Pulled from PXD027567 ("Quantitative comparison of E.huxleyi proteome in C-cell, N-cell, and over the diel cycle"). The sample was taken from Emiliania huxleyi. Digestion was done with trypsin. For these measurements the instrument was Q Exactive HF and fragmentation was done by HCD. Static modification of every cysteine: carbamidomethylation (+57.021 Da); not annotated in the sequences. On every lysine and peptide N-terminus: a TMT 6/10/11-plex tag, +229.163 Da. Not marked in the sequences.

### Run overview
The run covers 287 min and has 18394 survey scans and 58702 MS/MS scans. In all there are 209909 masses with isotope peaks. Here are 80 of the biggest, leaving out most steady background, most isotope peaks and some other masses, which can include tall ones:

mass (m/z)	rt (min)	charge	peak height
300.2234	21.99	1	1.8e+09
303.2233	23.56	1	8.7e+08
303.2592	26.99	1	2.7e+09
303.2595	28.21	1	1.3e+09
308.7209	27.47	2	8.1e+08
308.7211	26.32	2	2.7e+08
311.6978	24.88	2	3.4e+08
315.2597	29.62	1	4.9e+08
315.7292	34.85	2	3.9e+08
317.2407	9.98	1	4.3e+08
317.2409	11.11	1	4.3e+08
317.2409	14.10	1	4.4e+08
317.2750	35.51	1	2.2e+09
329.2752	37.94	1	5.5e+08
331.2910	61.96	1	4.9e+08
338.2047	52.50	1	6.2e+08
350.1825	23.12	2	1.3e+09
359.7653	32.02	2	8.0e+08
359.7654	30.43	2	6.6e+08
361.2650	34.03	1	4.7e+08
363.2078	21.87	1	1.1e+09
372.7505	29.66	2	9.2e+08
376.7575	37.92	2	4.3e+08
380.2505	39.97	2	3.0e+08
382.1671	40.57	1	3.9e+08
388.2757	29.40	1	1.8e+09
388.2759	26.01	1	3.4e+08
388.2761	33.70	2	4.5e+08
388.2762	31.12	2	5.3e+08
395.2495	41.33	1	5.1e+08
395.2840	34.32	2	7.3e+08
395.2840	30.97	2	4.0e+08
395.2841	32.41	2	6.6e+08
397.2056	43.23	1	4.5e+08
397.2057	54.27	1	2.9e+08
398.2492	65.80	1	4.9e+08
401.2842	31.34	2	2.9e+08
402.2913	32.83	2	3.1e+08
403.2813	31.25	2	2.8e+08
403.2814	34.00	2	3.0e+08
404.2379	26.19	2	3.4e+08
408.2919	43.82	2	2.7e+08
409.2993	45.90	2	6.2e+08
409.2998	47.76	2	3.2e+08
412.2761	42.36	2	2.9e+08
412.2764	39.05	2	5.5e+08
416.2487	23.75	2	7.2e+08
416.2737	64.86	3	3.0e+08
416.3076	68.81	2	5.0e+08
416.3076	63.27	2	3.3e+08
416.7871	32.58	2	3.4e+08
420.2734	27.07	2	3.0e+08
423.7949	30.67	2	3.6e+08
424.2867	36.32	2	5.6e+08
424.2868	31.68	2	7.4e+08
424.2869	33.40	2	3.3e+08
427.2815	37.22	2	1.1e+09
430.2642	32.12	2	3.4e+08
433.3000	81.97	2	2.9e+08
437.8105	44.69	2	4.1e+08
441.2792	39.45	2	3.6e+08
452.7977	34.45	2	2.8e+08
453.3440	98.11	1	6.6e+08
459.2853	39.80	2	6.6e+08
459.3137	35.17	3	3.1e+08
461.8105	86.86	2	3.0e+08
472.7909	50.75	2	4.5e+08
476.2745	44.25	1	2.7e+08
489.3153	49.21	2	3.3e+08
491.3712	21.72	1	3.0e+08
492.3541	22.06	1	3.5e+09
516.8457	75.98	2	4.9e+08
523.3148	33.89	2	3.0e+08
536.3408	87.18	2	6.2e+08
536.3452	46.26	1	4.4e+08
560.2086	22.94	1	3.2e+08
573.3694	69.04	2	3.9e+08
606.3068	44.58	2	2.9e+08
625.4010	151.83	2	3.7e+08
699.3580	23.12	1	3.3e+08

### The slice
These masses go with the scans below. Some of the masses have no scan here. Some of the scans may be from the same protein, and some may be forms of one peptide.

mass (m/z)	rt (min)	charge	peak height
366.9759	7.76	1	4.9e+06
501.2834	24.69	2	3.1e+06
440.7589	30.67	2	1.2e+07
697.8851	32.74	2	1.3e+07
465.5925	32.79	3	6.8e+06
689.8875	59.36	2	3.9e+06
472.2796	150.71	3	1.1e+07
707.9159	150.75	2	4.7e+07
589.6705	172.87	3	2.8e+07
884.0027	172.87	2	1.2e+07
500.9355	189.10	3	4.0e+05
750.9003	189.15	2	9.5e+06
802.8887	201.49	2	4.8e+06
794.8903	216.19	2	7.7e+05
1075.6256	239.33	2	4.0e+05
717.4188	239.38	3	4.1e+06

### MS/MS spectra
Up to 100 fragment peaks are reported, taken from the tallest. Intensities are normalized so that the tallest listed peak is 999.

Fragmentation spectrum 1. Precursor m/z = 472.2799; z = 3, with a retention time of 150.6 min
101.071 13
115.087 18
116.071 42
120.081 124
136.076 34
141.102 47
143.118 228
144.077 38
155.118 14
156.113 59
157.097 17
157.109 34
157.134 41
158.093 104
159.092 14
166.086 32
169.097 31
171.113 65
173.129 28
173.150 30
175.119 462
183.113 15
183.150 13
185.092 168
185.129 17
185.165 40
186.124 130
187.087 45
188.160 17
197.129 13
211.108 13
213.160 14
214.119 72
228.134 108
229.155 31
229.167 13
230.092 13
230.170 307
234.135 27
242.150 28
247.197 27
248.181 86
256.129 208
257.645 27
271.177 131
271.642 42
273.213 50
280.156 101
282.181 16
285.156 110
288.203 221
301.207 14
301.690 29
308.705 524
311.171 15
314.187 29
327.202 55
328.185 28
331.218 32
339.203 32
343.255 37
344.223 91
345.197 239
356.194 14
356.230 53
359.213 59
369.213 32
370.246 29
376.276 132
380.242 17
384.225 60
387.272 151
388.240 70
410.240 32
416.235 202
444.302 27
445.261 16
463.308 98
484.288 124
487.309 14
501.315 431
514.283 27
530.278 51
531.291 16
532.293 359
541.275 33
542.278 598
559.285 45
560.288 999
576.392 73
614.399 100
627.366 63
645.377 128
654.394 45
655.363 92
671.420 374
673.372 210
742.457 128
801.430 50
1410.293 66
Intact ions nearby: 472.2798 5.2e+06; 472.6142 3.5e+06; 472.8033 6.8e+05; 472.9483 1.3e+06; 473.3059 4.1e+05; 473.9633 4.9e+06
Explained peaks: 175.119 y1, 288.203 y2, 387.272 y3, 501.315 y4, 614.399 y5, 671.420 y6, 742.457 y7, 345.197 b1, 416.235 b2, 560.288 b4, 673.372 b5, 801.430 b7, 157.109 y1-H2O, 158.093 y1-NH3, 271.177 y2-NH3, 370.246 y3-NH3, 484.288 y4-NH3, 654.394 y6-NH3, 542.278 b4-H2O, 655.363 b5-H2O, 388.240 a2, 445.261 a3, 532.293 a4, 645.377 a5, 143.118 int GL-CO, 157.134 int IA-CO, 171.113 int GL, 185.129 int IA, 185.165 int VL-CO, 186.124 int NV-CO, 213.160 int VL, 214.119 int NV, 228.134 int LN, 242.150 int IAG, 285.156 int GLN, 327.202 int LNV, 356.194 int AGLN, 384.225 int GLNV, 230.170 cleaved tag
Proposed sequence: DAGSIAGLNVLR - 0.99

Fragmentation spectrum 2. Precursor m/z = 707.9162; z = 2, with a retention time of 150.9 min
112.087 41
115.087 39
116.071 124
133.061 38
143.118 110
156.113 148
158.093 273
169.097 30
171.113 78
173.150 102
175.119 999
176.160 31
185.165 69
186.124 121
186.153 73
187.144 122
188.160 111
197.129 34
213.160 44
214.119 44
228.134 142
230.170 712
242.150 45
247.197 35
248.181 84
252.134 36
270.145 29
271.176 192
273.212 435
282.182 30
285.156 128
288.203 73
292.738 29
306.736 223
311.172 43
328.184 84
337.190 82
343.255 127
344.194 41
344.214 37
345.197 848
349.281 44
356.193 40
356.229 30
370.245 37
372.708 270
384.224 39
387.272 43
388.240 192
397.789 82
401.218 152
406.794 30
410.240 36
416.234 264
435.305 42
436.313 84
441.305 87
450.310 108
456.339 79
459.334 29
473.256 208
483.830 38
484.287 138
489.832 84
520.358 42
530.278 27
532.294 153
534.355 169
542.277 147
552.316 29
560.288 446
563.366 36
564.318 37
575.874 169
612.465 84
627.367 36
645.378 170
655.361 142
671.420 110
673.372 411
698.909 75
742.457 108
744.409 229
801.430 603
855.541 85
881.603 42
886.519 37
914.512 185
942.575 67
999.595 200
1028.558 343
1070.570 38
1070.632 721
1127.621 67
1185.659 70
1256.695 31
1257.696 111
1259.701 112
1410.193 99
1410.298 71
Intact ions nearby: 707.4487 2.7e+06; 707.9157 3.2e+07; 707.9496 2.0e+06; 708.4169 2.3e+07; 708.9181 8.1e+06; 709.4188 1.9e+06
The same neutral mass as scan 1, in a different charge state and at about the same time. Recurring here: scan 1's b4, b5, b7, y1, y2, y3, y6 and y7.
Explained peaks: 175.119 y1, 288.203 y2, 387.272 y3, 671.420 y6, 742.457 y7, 855.541 y8, 942.575 y9, 999.595 y10, 1070.632 y11, 345.197 b1, 416.234 b2, 473.256 b3, 560.288 b4, 673.372 b5, 744.409 b6, 801.430 b7, 914.512 b8, 1028.558 b9, 1127.621 b10, 158.093 y1-NH3, 271.176 y2-NH3, 370.245 y3-NH3, 484.287 y4-NH3, 542.277 b4-H2O, 655.361 b5-H2O, 388.240 a2, 532.294 a4, 645.378 a5, 886.519 a8, 698.909 precursor-H2O^2+, 143.118 int GL-CO, 171.113 int GL, 185.165 int VL-CO, 186.124 int NV-CO, 213.160 int VL, 214.119 int NV, 228.134 int LN, 242.150 int IAG, 285.156 int GLN, 356.193 int AGLN, 384.224 int GLNV, 112.087 imm(R-NH3), 230.170 cleaved tag
Proposed sequence: DAGSIAGLNVLR - 0.99

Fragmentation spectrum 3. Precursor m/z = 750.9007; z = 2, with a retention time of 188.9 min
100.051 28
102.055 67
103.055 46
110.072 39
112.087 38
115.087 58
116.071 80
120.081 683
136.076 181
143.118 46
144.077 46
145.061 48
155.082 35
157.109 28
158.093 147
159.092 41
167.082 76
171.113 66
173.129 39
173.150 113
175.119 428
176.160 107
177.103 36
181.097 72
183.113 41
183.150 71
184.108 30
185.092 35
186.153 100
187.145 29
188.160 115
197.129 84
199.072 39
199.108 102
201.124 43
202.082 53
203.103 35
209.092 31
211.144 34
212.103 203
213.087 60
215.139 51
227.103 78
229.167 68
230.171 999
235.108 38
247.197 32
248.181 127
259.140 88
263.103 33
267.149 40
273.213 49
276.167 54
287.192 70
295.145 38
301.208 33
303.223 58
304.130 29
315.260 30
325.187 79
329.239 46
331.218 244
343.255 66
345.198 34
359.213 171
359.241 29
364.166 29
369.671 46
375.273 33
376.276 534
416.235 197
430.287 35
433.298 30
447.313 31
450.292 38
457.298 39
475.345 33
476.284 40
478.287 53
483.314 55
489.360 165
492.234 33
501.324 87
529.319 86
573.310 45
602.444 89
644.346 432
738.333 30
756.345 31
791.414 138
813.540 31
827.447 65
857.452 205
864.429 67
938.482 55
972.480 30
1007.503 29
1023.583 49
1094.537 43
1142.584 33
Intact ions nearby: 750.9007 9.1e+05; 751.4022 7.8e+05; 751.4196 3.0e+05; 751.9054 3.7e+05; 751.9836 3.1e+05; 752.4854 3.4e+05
Explained peaks: 175.119 y1, 276.167 y2, 476.284 y4, 857.452 y7, 972.480 y8, 1142.584 y10, 359.213 b1, 416.235 b2, 529.319 b3, 644.346 b4, 791.414 b5, 938.482 b6, 157.109 y1-H2O, 158.093 y1-NH3, 259.140 y2-NH3, 1007.503 b7-H2O, 1094.537 b8-H2O, 331.218 a1, 501.324 a3, 102.055 imm(E), 112.087 imm(R-NH3), 120.081 imm(F), 230.171 cleaved tag
Proposed sequence: EGIDFFSSITR - 0.99

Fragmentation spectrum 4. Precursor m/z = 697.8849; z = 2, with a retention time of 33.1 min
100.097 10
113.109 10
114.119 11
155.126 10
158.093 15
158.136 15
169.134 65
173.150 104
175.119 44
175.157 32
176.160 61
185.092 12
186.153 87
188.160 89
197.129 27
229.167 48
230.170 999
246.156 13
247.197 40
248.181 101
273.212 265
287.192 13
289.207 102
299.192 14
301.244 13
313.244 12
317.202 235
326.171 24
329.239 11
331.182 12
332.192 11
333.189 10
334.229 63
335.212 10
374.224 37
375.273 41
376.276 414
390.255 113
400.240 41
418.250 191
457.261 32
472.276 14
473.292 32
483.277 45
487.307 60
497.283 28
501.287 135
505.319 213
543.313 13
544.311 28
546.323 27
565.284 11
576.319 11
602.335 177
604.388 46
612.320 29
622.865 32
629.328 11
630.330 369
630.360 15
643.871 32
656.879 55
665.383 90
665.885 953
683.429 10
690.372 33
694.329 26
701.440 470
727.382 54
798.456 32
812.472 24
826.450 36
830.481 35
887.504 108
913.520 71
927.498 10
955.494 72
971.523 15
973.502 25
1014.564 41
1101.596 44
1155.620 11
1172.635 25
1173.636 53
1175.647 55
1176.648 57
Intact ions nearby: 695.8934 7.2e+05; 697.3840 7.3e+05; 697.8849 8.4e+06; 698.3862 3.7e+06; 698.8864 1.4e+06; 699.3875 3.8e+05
Explained peaks: 376.276 y1, 505.319 y2, 604.388 y3, 701.440 y4, 830.481 y5, 317.202 b1, 418.250 b2, 565.284 b3, 694.329 b4, 487.307 y2-H2O, 683.429 y4-H2O, 812.472 y5-H2O, 913.520 y6-CH4SO, 1014.564 y7-CH4SO, 400.240 b2-H2O, 501.287 b3-CH4SO, 630.330 b4-CH4SO, 727.382 b5-CH4SO, 826.450 b6-CH4SO, 955.494 b7-CH4SO, 289.207 a1, 390.255 a2, 665.885 precursor-CH4SO^2+, 326.171 int EPV, 230.170 cleaved tag
Proposed sequence: STM(+15.99)EPVEK - 0.99

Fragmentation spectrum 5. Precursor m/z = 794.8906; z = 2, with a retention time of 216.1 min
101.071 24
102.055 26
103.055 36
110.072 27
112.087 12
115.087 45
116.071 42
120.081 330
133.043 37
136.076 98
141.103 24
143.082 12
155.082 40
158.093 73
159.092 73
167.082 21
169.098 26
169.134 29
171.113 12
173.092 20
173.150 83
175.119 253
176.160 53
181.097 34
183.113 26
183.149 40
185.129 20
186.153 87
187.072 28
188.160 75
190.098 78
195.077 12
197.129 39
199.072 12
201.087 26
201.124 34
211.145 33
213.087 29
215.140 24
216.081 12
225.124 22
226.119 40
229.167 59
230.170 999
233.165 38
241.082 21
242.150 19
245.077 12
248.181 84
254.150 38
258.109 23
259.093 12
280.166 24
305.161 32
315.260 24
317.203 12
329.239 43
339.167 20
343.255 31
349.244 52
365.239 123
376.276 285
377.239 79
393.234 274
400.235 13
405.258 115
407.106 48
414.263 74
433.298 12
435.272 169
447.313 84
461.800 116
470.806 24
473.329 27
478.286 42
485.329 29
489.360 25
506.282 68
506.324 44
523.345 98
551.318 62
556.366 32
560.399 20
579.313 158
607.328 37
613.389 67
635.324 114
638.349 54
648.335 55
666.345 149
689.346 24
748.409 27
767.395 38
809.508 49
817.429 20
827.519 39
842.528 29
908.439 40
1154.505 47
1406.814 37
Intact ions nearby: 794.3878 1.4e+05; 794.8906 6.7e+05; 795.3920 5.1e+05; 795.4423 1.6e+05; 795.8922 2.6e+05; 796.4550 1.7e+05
Explained peaks: 175.119 y1, 435.272 y3, 377.239 b1, 506.282 b2, 635.324 b3, 748.409 b4, 908.439 b5, 1154.505 b7, 158.093 y1-NH3, 305.161 y2-NH3, 349.244 a1, 478.286 a2, 607.328 a3, 407.106 int CMD, 102.055 imm(E), 112.087 imm(R-NH3), 120.081 imm(F), 133.043 imm(C(cam)), 230.170 cleaved tag
Proposed sequence: FEELCMDLFR - 0.99

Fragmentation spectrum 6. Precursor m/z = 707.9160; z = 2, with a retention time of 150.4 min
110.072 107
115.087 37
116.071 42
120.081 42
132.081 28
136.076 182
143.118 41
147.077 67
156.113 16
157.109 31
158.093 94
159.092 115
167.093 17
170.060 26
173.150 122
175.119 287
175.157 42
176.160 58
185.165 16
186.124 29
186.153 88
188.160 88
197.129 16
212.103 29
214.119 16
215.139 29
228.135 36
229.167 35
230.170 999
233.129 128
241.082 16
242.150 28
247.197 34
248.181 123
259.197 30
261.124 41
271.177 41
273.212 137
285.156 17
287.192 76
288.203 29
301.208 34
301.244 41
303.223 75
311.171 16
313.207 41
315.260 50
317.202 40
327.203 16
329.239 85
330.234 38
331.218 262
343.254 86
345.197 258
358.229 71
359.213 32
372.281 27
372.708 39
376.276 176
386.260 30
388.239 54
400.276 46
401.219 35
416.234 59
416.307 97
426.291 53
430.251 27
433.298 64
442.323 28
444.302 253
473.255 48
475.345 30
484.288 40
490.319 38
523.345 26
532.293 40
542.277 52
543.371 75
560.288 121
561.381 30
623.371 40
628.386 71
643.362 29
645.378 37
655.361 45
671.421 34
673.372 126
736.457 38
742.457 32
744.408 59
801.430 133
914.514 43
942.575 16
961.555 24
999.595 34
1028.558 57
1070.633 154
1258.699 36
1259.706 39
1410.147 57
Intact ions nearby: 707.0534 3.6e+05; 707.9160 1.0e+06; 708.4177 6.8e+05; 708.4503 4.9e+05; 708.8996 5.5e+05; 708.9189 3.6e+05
Same precursor as scan 2. Shared peaks include that scan's b9, y1, y2, y6, y7, y9, y10 and y11.
Explained peaks: 175.119 y1, 288.203 y2, 671.421 y6, 742.457 y7, 942.575 y9, 999.595 y10, 1070.633 y11, 345.197 b1, 416.234 b2, 473.255 b3, 560.288 b4, 673.372 b5, 744.408 b6, 801.430 b7, 914.514 b8, 1028.558 b9, 157.109 y1-H2O, 158.093 y1-NH3, 271.177 y2-NH3, 484.288 y4-NH3, 542.277 b4-H2O, 655.361 b5-H2O, 317.202 a1, 388.239 a2, 532.293 a4, 645.378 a5, 242.150 int IAG, 285.156 int GLN, 327.203 int LNV, 230.170 cleaved tag
Proposed sequence: DAGSIAGLNVLR - 0.99

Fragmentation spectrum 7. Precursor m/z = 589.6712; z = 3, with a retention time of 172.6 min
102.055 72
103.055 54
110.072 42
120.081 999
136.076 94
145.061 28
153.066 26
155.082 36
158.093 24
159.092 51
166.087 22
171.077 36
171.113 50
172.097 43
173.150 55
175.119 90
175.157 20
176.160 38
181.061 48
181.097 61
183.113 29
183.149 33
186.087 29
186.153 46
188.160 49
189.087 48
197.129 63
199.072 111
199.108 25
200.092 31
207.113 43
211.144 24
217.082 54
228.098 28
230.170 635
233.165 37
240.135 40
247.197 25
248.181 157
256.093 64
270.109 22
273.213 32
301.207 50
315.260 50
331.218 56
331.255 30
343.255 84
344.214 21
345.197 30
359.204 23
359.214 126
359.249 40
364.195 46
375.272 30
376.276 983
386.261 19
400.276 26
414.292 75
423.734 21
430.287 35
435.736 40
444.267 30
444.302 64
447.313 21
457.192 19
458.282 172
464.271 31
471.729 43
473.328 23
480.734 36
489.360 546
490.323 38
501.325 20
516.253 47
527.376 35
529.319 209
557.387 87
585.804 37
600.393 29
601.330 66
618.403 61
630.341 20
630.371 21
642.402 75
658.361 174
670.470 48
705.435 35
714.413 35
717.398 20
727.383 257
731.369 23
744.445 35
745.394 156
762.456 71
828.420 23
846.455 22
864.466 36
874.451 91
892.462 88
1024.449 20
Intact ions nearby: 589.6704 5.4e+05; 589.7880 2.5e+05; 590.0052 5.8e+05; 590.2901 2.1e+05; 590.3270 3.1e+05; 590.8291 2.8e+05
Explained peaks: 376.276 y1, 489.360 y2, 618.403 y3, 705.435 y4, 762.456 y5, 359.214 b1, 458.282 b2, 529.319 b3, 658.361 b4, 745.394 b5, 892.462 b6, 359.249 y1-NH3, 600.393 y3-H2O, 344.214 y4-H2O^2+, 744.445 y5-H2O, 727.383 b5-H2O, 874.451 b6-H2O, 331.218 a1, 430.287 a2, 501.325 a3, 630.371 a4, 717.398 a5, 864.466 a6, 145.061 int GS, 171.113 int VA, 189.087 int ES-CO, 199.072 int ES-H2O, 217.082 int ES, 102.055 imm(E), 120.081 imm(F), 230.170 cleaved tag
Proposed sequence: EVAESFLGSEIK - 0.99

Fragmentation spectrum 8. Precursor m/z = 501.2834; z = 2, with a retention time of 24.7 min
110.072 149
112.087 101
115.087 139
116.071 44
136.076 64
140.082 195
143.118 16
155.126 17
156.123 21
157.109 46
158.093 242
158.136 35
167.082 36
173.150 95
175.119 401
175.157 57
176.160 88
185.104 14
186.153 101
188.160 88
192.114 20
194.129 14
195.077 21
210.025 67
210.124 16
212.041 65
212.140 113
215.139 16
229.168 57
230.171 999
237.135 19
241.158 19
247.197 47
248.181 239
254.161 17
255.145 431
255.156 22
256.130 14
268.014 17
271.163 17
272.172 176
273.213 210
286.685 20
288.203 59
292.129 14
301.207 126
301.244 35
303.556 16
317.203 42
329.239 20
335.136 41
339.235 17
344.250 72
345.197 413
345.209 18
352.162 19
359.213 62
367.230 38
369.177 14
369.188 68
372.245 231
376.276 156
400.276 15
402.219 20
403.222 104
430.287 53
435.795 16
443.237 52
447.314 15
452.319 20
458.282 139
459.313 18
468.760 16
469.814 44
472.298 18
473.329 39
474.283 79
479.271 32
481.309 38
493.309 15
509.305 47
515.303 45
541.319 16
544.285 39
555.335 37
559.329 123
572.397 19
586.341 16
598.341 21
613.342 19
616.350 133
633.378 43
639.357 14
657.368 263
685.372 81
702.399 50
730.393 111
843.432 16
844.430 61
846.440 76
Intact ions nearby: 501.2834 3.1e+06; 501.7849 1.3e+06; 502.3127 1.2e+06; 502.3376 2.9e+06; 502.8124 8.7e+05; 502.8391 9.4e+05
Explained peaks: 175.119 y1, 272.172 y2, 443.237 y4, 544.285 y5, 657.368 y6, 345.197 b1, 458.282 b2, 559.329 b3, 616.350 b4, 730.393 b5, 157.109 y1-H2O, 158.093 y1-NH3, 254.161 y2-H2O, 255.145 y2-NH3, 369.188 y3-NH3, 639.357 y6-H2O, 541.319 b3-H2O, 598.341 b4-H2O, 317.203 a1, 430.287 a2, 702.399 a5, 112.087 imm(R-NH3), 230.171 cleaved tag
Proposed sequence: DLTGNPR - 0.99

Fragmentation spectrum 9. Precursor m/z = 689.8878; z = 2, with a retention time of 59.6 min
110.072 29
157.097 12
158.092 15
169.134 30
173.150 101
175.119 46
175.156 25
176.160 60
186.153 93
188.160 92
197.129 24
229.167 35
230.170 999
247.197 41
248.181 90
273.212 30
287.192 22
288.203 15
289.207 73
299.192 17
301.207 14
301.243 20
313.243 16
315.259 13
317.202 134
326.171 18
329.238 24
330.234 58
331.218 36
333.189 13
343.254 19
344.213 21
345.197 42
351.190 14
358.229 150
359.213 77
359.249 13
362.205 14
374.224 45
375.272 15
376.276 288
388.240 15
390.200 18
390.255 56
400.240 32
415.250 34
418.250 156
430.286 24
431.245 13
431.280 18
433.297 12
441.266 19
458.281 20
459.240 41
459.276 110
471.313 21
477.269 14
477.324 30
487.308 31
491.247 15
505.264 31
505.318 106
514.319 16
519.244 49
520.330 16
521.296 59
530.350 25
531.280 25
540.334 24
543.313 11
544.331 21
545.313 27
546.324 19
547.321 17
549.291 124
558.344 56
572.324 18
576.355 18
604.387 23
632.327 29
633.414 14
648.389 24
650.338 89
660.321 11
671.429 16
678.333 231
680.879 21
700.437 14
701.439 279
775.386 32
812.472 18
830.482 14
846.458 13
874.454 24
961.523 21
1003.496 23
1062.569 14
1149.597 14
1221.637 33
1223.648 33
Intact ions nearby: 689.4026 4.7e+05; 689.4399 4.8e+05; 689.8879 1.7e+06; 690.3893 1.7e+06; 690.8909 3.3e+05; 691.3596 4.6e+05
Against scan 4, the neutral mass is about 15.99 Da lighter. Shared peaks include scan 4's b1, b2, y1, y2, y3, y4 and y5. Shifted by that mass: that scan's b3 to 549.291, b4 to 678.333.
Explained peaks: 376.276 y1, 505.318 y2, 604.387 y3, 701.439 y4, 830.482 y5, 961.523 y6, 1062.569 y7, 317.202 b1, 418.250 b2, 549.291 b3, 678.333 b4, 775.386 b5, 874.454 b6, 1003.496 b7, 359.249 y1-NH3, 487.308 y2-H2O, 812.472 y5-H2O, 400.240 b2-H2O, 531.280 b3-H2O, 660.321 b4-H2O, 289.207 a1, 390.255 a2, 521.296 a3, 650.338 a4, 846.458 a6, 680.879 precursor-H2O^2+, 326.171 int EPV, 230.170 cleaved tag
Proposed sequence: STMEPVEK - 0.99

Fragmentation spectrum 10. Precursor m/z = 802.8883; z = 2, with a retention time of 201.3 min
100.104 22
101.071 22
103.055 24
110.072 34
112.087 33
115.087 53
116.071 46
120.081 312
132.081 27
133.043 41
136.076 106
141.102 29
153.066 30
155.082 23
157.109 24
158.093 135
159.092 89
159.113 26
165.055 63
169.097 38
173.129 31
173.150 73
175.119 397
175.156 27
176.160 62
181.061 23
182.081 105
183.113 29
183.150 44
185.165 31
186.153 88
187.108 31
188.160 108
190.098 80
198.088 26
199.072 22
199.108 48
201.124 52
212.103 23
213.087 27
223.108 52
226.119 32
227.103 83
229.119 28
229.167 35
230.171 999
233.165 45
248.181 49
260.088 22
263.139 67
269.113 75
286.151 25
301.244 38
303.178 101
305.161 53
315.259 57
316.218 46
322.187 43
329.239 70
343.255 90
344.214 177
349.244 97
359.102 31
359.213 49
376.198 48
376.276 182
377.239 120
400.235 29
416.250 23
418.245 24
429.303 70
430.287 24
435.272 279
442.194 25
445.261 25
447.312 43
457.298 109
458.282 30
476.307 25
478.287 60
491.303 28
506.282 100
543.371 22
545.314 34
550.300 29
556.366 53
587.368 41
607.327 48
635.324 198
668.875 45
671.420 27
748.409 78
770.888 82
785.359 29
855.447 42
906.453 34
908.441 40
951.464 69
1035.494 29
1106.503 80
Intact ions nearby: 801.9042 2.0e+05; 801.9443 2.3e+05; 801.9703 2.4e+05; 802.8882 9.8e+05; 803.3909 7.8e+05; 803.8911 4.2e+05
Compared with scan 5, this peptide measures about 16.00 Da heavier. Shared peaks include that scan's b1, b2, b3, b4, b5, y1 and y3.
Explained peaks: 175.119 y1, 322.187 y2, 435.272 y3, 550.300 y4, 377.239 b1, 506.282 b2, 635.324 b3, 748.409 b4, 908.441 b5, 157.109 y1-H2O, 158.093 y1-NH3, 305.161 y2-NH3, 418.245 y3-NH3, 906.453 y7-CH4SO, 1035.494 y8-CH4SO, 1106.503 b7-CH4SO, 349.244 a1, 478.287 a2, 607.327 a3, 770.888 precursor-CH4SO^2+, 112.087 imm(R-NH3), 120.081 imm(F), 133.043 imm(C(cam)), 230.171 cleaved tag
Proposed sequence: FEELCM(+15.99)DLFR - 0.99

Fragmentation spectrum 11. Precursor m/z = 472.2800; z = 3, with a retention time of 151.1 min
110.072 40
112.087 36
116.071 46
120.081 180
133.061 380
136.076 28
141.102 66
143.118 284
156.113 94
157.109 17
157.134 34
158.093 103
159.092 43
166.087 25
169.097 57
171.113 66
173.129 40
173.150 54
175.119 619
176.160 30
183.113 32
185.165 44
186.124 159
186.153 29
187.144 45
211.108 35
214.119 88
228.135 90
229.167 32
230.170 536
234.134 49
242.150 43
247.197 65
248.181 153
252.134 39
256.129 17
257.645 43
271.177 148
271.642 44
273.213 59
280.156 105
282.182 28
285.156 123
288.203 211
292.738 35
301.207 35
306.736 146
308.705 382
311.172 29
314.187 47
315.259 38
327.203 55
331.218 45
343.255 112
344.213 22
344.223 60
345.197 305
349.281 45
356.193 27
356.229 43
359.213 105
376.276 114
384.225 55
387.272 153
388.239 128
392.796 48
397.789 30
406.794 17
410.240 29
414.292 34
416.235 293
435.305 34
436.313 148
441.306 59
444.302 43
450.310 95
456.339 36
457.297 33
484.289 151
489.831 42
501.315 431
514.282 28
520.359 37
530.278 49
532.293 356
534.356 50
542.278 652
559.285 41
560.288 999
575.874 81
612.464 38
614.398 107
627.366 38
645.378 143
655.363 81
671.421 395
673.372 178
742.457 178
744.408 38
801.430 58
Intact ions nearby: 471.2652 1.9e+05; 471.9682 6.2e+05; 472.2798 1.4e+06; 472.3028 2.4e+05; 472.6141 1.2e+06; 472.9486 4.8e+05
The same precursor as scan 1. The peaks in common include scan 1's b7, y1, y2, y3, y4, y5, y6 and y7.
Explained peaks: 175.119 y1, 288.203 y2, 387.272 y3, 501.315 y4, 614.398 y5, 671.421 y6, 742.457 y7, 345.197 b1, 416.235 b2, 560.288 b4, 673.372 b5, 744.408 b6, 801.430 b7, 157.109 y1-H2O, 158.093 y1-NH3, 271.177 y2-NH3, 484.289 y4-NH3, 542.278 b4-H2O, 655.363 b5-H2O, 388.239 a2, 532.293 a4, 645.378 a5, 143.118 int GL-CO, 171.113 int GL, 186.124 int NV-CO, 214.119 int NV, 228.135 int LN, 242.150 int IAG, 285.156 int GLN, 327.203 int LNV, 356.193 int AGLN, 384.225 int GLNV, 112.087 imm(R-NH3), 230.170 cleaved tag
Proposed sequence: DAGSIAGLNVLR - 0.99

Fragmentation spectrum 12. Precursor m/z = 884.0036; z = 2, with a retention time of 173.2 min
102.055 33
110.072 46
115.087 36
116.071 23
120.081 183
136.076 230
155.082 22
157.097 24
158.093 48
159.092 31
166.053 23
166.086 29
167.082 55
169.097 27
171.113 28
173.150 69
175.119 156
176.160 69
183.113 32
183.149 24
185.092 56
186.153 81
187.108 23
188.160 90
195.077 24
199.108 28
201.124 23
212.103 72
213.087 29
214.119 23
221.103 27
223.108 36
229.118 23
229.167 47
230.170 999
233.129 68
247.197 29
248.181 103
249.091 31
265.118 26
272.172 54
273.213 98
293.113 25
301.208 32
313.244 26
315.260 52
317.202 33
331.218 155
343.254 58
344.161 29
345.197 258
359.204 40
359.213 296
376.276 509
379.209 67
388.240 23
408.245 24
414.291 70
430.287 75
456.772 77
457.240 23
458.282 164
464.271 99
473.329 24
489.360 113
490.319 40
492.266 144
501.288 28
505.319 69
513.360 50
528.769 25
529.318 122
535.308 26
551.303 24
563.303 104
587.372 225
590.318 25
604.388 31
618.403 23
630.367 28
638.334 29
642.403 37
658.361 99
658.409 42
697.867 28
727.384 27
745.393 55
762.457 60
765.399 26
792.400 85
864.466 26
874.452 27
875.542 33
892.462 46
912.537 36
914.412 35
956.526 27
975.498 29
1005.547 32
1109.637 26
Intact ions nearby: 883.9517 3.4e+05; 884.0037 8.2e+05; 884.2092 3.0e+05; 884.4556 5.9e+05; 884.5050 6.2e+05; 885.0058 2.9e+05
Same neutral mass as scan 7, in a different charge state. Recurring here: scan 7's b3, b4, b5, b6, y1, y2, y3 and y5.
Explained peaks: 376.276 y1, 489.360 y2, 618.403 y3, 762.457 y5, 875.542 y6, 1109.637 y8, 359.213 b1, 458.282 b2, 529.318 b3, 658.361 b4, 745.393 b5, 892.462 b6, 1005.547 b7, 727.384 b5-H2O, 874.452 b6-H2O, 331.218 a1, 430.287 a2, 630.367 a4, 864.466 a6, 102.055 imm(E), 120.081 imm(F), 230.170 cleaved tag
Proposed sequence: EVAESFLGSEIK - 0.99

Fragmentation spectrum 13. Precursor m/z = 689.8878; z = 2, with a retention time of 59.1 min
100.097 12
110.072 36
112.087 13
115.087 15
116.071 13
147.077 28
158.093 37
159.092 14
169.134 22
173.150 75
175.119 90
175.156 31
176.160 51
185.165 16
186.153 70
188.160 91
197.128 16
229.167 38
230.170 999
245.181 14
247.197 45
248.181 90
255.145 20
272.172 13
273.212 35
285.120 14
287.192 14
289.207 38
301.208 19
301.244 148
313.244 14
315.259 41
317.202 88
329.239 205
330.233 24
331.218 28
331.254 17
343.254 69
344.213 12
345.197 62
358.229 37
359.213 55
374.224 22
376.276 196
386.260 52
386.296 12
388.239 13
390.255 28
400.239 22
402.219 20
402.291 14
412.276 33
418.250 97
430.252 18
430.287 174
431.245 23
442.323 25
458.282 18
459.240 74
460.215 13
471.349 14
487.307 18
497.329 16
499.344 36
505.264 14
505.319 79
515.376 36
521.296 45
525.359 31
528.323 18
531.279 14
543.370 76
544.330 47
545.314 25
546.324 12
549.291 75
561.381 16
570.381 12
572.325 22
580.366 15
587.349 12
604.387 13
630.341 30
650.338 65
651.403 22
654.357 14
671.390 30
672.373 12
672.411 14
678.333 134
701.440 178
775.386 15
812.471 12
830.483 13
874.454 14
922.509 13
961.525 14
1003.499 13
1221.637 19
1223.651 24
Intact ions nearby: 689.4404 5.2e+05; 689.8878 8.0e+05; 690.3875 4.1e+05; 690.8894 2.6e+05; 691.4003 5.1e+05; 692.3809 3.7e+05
The same precursor as scan 9. Recurring here: scan 9's b6, b7, y1, y2, y3, y4, y5 and y6.
Explained peaks: 376.276 y1, 505.319 y2, 604.387 y3, 701.440 y4, 830.483 y5, 961.525 y6, 317.202 b1, 418.250 b2, 549.291 b3, 678.333 b4, 775.386 b5, 874.454 b6, 1003.499 b7, 487.307 y2-H2O, 812.471 y5-H2O, 400.239 b2-H2O, 531.279 b3-H2O, 289.207 a1, 390.255 a2, 521.296 a3, 650.338 a4, 230.170 cleaved tag
Proposed sequence: STMEPVEK - 0.99

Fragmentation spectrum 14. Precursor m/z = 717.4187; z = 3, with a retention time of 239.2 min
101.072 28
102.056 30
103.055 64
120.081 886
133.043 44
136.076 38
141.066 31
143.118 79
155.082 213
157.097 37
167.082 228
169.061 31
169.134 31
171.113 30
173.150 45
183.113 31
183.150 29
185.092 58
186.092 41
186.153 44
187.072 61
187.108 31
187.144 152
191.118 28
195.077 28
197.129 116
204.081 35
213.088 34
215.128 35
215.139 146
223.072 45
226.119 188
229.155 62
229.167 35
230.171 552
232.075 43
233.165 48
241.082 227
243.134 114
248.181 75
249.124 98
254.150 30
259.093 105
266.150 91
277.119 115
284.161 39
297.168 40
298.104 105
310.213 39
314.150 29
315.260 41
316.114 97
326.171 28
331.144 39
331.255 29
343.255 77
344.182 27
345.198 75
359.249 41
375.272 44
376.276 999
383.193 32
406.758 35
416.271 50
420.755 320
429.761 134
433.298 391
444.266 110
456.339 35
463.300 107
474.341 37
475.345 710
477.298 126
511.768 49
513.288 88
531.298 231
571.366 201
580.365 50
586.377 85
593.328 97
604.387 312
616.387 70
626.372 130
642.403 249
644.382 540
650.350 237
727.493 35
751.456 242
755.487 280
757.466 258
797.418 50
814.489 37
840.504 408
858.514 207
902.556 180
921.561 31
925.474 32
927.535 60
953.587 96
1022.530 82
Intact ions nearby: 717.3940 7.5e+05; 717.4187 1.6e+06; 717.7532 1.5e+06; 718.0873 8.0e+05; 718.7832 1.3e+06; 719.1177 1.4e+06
Explained peaks: 376.276 y1, 475.345 y2, 604.387 y3, 751.456 y4, 921.561 y6, 345.198 b1, 444.266 b2, 531.298 b3, 644.382 b4, 757.466 b5, 858.514 b6, 359.249 y1-NH3, 586.377 y3-H2O, 513.288 b3-H2O, 626.372 b4-H2O, 840.504 b6-H2O, 953.587 b7-H2O, 416.271 a2, 616.387 a4, 143.118 int GI-CO, 169.061 int EG-H2O, 171.113 int GI, 187.072 int EG, 187.108 int VS, 187.144 int LT-CO, 197.129 int LT-H2O, 215.139 int LT, 241.082 int EE-H2O, 243.134 int IE, 249.124 int FE-CO, 259.093 int EE, 277.119 int FE, 298.104 int EEG-H2O, 316.114 int EEG, 326.171 int TIE-H2O, 344.182 int TIE, 102.056 imm(E), 120.081 imm(F), 230.171 cleaved tag
Proposed sequence: DVSLLTIEEGIFEVK - 0.99

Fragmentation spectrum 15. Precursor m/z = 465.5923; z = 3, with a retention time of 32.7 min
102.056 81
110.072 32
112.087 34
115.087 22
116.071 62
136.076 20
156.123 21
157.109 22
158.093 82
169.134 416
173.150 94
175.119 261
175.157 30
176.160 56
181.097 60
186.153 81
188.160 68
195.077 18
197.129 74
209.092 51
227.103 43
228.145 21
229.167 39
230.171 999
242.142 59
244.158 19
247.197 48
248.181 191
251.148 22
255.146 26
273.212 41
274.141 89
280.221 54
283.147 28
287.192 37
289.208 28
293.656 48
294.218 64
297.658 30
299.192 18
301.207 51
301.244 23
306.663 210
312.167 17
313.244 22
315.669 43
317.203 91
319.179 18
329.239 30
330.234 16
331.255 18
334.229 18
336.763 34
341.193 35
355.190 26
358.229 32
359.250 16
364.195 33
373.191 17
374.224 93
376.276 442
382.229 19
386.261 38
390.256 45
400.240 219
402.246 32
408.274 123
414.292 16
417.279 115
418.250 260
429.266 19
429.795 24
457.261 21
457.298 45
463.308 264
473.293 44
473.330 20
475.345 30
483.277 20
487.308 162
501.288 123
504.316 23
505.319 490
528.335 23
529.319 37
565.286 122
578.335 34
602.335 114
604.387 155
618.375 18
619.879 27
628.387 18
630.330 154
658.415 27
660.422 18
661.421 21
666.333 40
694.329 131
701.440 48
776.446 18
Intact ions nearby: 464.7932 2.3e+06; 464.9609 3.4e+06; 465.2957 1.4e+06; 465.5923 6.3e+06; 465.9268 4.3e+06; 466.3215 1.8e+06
The same neutral mass as scan 4, at another charge and at about the same time. Shared peaks include scan 4's b1, b2, b3, b4, y1, y2, y3 and y4.
Explained peaks: 376.276 y1, 505.319 y2, 604.387 y3, 701.440 y4, 317.203 b1, 418.250 b2, 565.286 b3, 694.329 b4, 359.250 y1-NH3, 487.308 y2-H2O, 244.158 y2-H2O^2+, 400.240 b2-H2O, 501.288 b3-CH4SO, 630.330 b4-CH4SO, 289.208 a1, 390.256 a2, 666.333 a4, 102.056 imm(E), 230.171 cleaved tag
Proposed sequence: STM(+15.99)EPVEK - 0.99

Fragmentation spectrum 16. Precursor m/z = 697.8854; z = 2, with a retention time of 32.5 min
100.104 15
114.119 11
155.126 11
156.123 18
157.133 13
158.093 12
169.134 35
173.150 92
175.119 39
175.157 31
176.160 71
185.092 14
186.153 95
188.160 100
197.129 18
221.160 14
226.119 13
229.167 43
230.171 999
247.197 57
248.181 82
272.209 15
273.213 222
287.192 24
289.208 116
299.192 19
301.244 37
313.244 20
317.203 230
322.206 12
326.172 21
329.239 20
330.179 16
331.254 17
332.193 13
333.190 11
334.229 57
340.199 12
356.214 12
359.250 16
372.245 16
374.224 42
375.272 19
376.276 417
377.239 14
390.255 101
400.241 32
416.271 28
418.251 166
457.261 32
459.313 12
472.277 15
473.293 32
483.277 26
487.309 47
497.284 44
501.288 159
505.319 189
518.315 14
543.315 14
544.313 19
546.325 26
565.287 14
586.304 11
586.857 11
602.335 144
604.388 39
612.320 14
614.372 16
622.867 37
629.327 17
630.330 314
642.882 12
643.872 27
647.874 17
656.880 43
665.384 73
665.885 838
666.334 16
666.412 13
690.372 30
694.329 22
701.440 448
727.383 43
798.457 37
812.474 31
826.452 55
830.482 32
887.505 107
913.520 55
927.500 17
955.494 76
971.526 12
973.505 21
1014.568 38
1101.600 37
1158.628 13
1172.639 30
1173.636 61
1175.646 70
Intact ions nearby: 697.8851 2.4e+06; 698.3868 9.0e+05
The same precursor as scan 4. The peaks in common include scan 4's b2, b3, b4, y1, y2, y3, y4 and y5.
Explained peaks: 376.276 y1, 505.319 y2, 604.388 y3, 701.440 y4, 830.482 y5, 317.203 b1, 418.251 b2, 565.287 b3, 694.329 b4, 359.250 y1-NH3, 487.309 y2-H2O, 812.474 y5-H2O, 913.520 y6-CH4SO, 1014.568 y7-CH4SO, 400.241 b2-H2O, 501.288 b3-CH4SO, 630.330 b4-CH4SO, 727.383 b5-CH4SO, 826.452 b6-CH4SO, 955.494 b7-CH4SO, 289.208 a1, 390.255 a2, 666.334 a4, 665.885 precursor-CH4SO^2+, 326.172 int EPV, 230.171 cleaved tag
Proposed sequence: STM(+15.99)EPVEK - 0.99

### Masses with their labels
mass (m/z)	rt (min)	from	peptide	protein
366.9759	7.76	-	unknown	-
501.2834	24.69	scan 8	DLTGNPR	Heat shock protein 70 (R1DD63)
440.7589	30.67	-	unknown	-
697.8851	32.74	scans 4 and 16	STM(+15.99)EPVEK	Heat shock protein 70 (R1DD63)
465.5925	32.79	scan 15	STM(+15.99)EPVEK	Heat shock protein 70 (R1DD63)
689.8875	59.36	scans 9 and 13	STMEPVEK	Heat shock protein 70 (R1DD63)
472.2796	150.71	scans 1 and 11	DAGSIAGLNVLR	Heat shock protein 70 (R1DD63)
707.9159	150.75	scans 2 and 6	DAGSIAGLNVLR	Heat shock protein 70 (R1DD63)
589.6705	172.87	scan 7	EVAESFLGSEIK	Heat shock protein 70 (R1DD63)
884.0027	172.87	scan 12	EVAESFLGSEIK	Heat shock protein 70 (R1DD63)
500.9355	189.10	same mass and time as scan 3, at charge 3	EGIDFFSSITR	Heat shock protein 70 (R1DD63)
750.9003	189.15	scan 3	EGIDFFSSITR	Heat shock protein 70 (R1DD63)
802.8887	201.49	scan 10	FEELCM(+15.99)DLFR	Heat shock protein 70 (R1DD63)
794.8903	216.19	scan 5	FEELCMDLFR	Heat shock protein 70 (R1DD63)
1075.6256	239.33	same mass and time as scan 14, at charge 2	DVSLLTIEEGIFEVK	Heat shock protein 70 (R1DD63)
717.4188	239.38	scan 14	DVSLLTIEEGIFEVK	Heat shock protein 70 (R1DD63)

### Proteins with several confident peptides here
- Scans 1, 2, 3, 4, 5, 6, 7, 8, 9, 10, 11, 12, 13, 14, 15 and 16: 7 peptides of Heat shock protein 70 (EMIHUDRAFT_441734, R1DD63). These scans cover residues 135-146, 166-177, 212-226, 258-264, 295-305 and 308-325 of its 653 residues.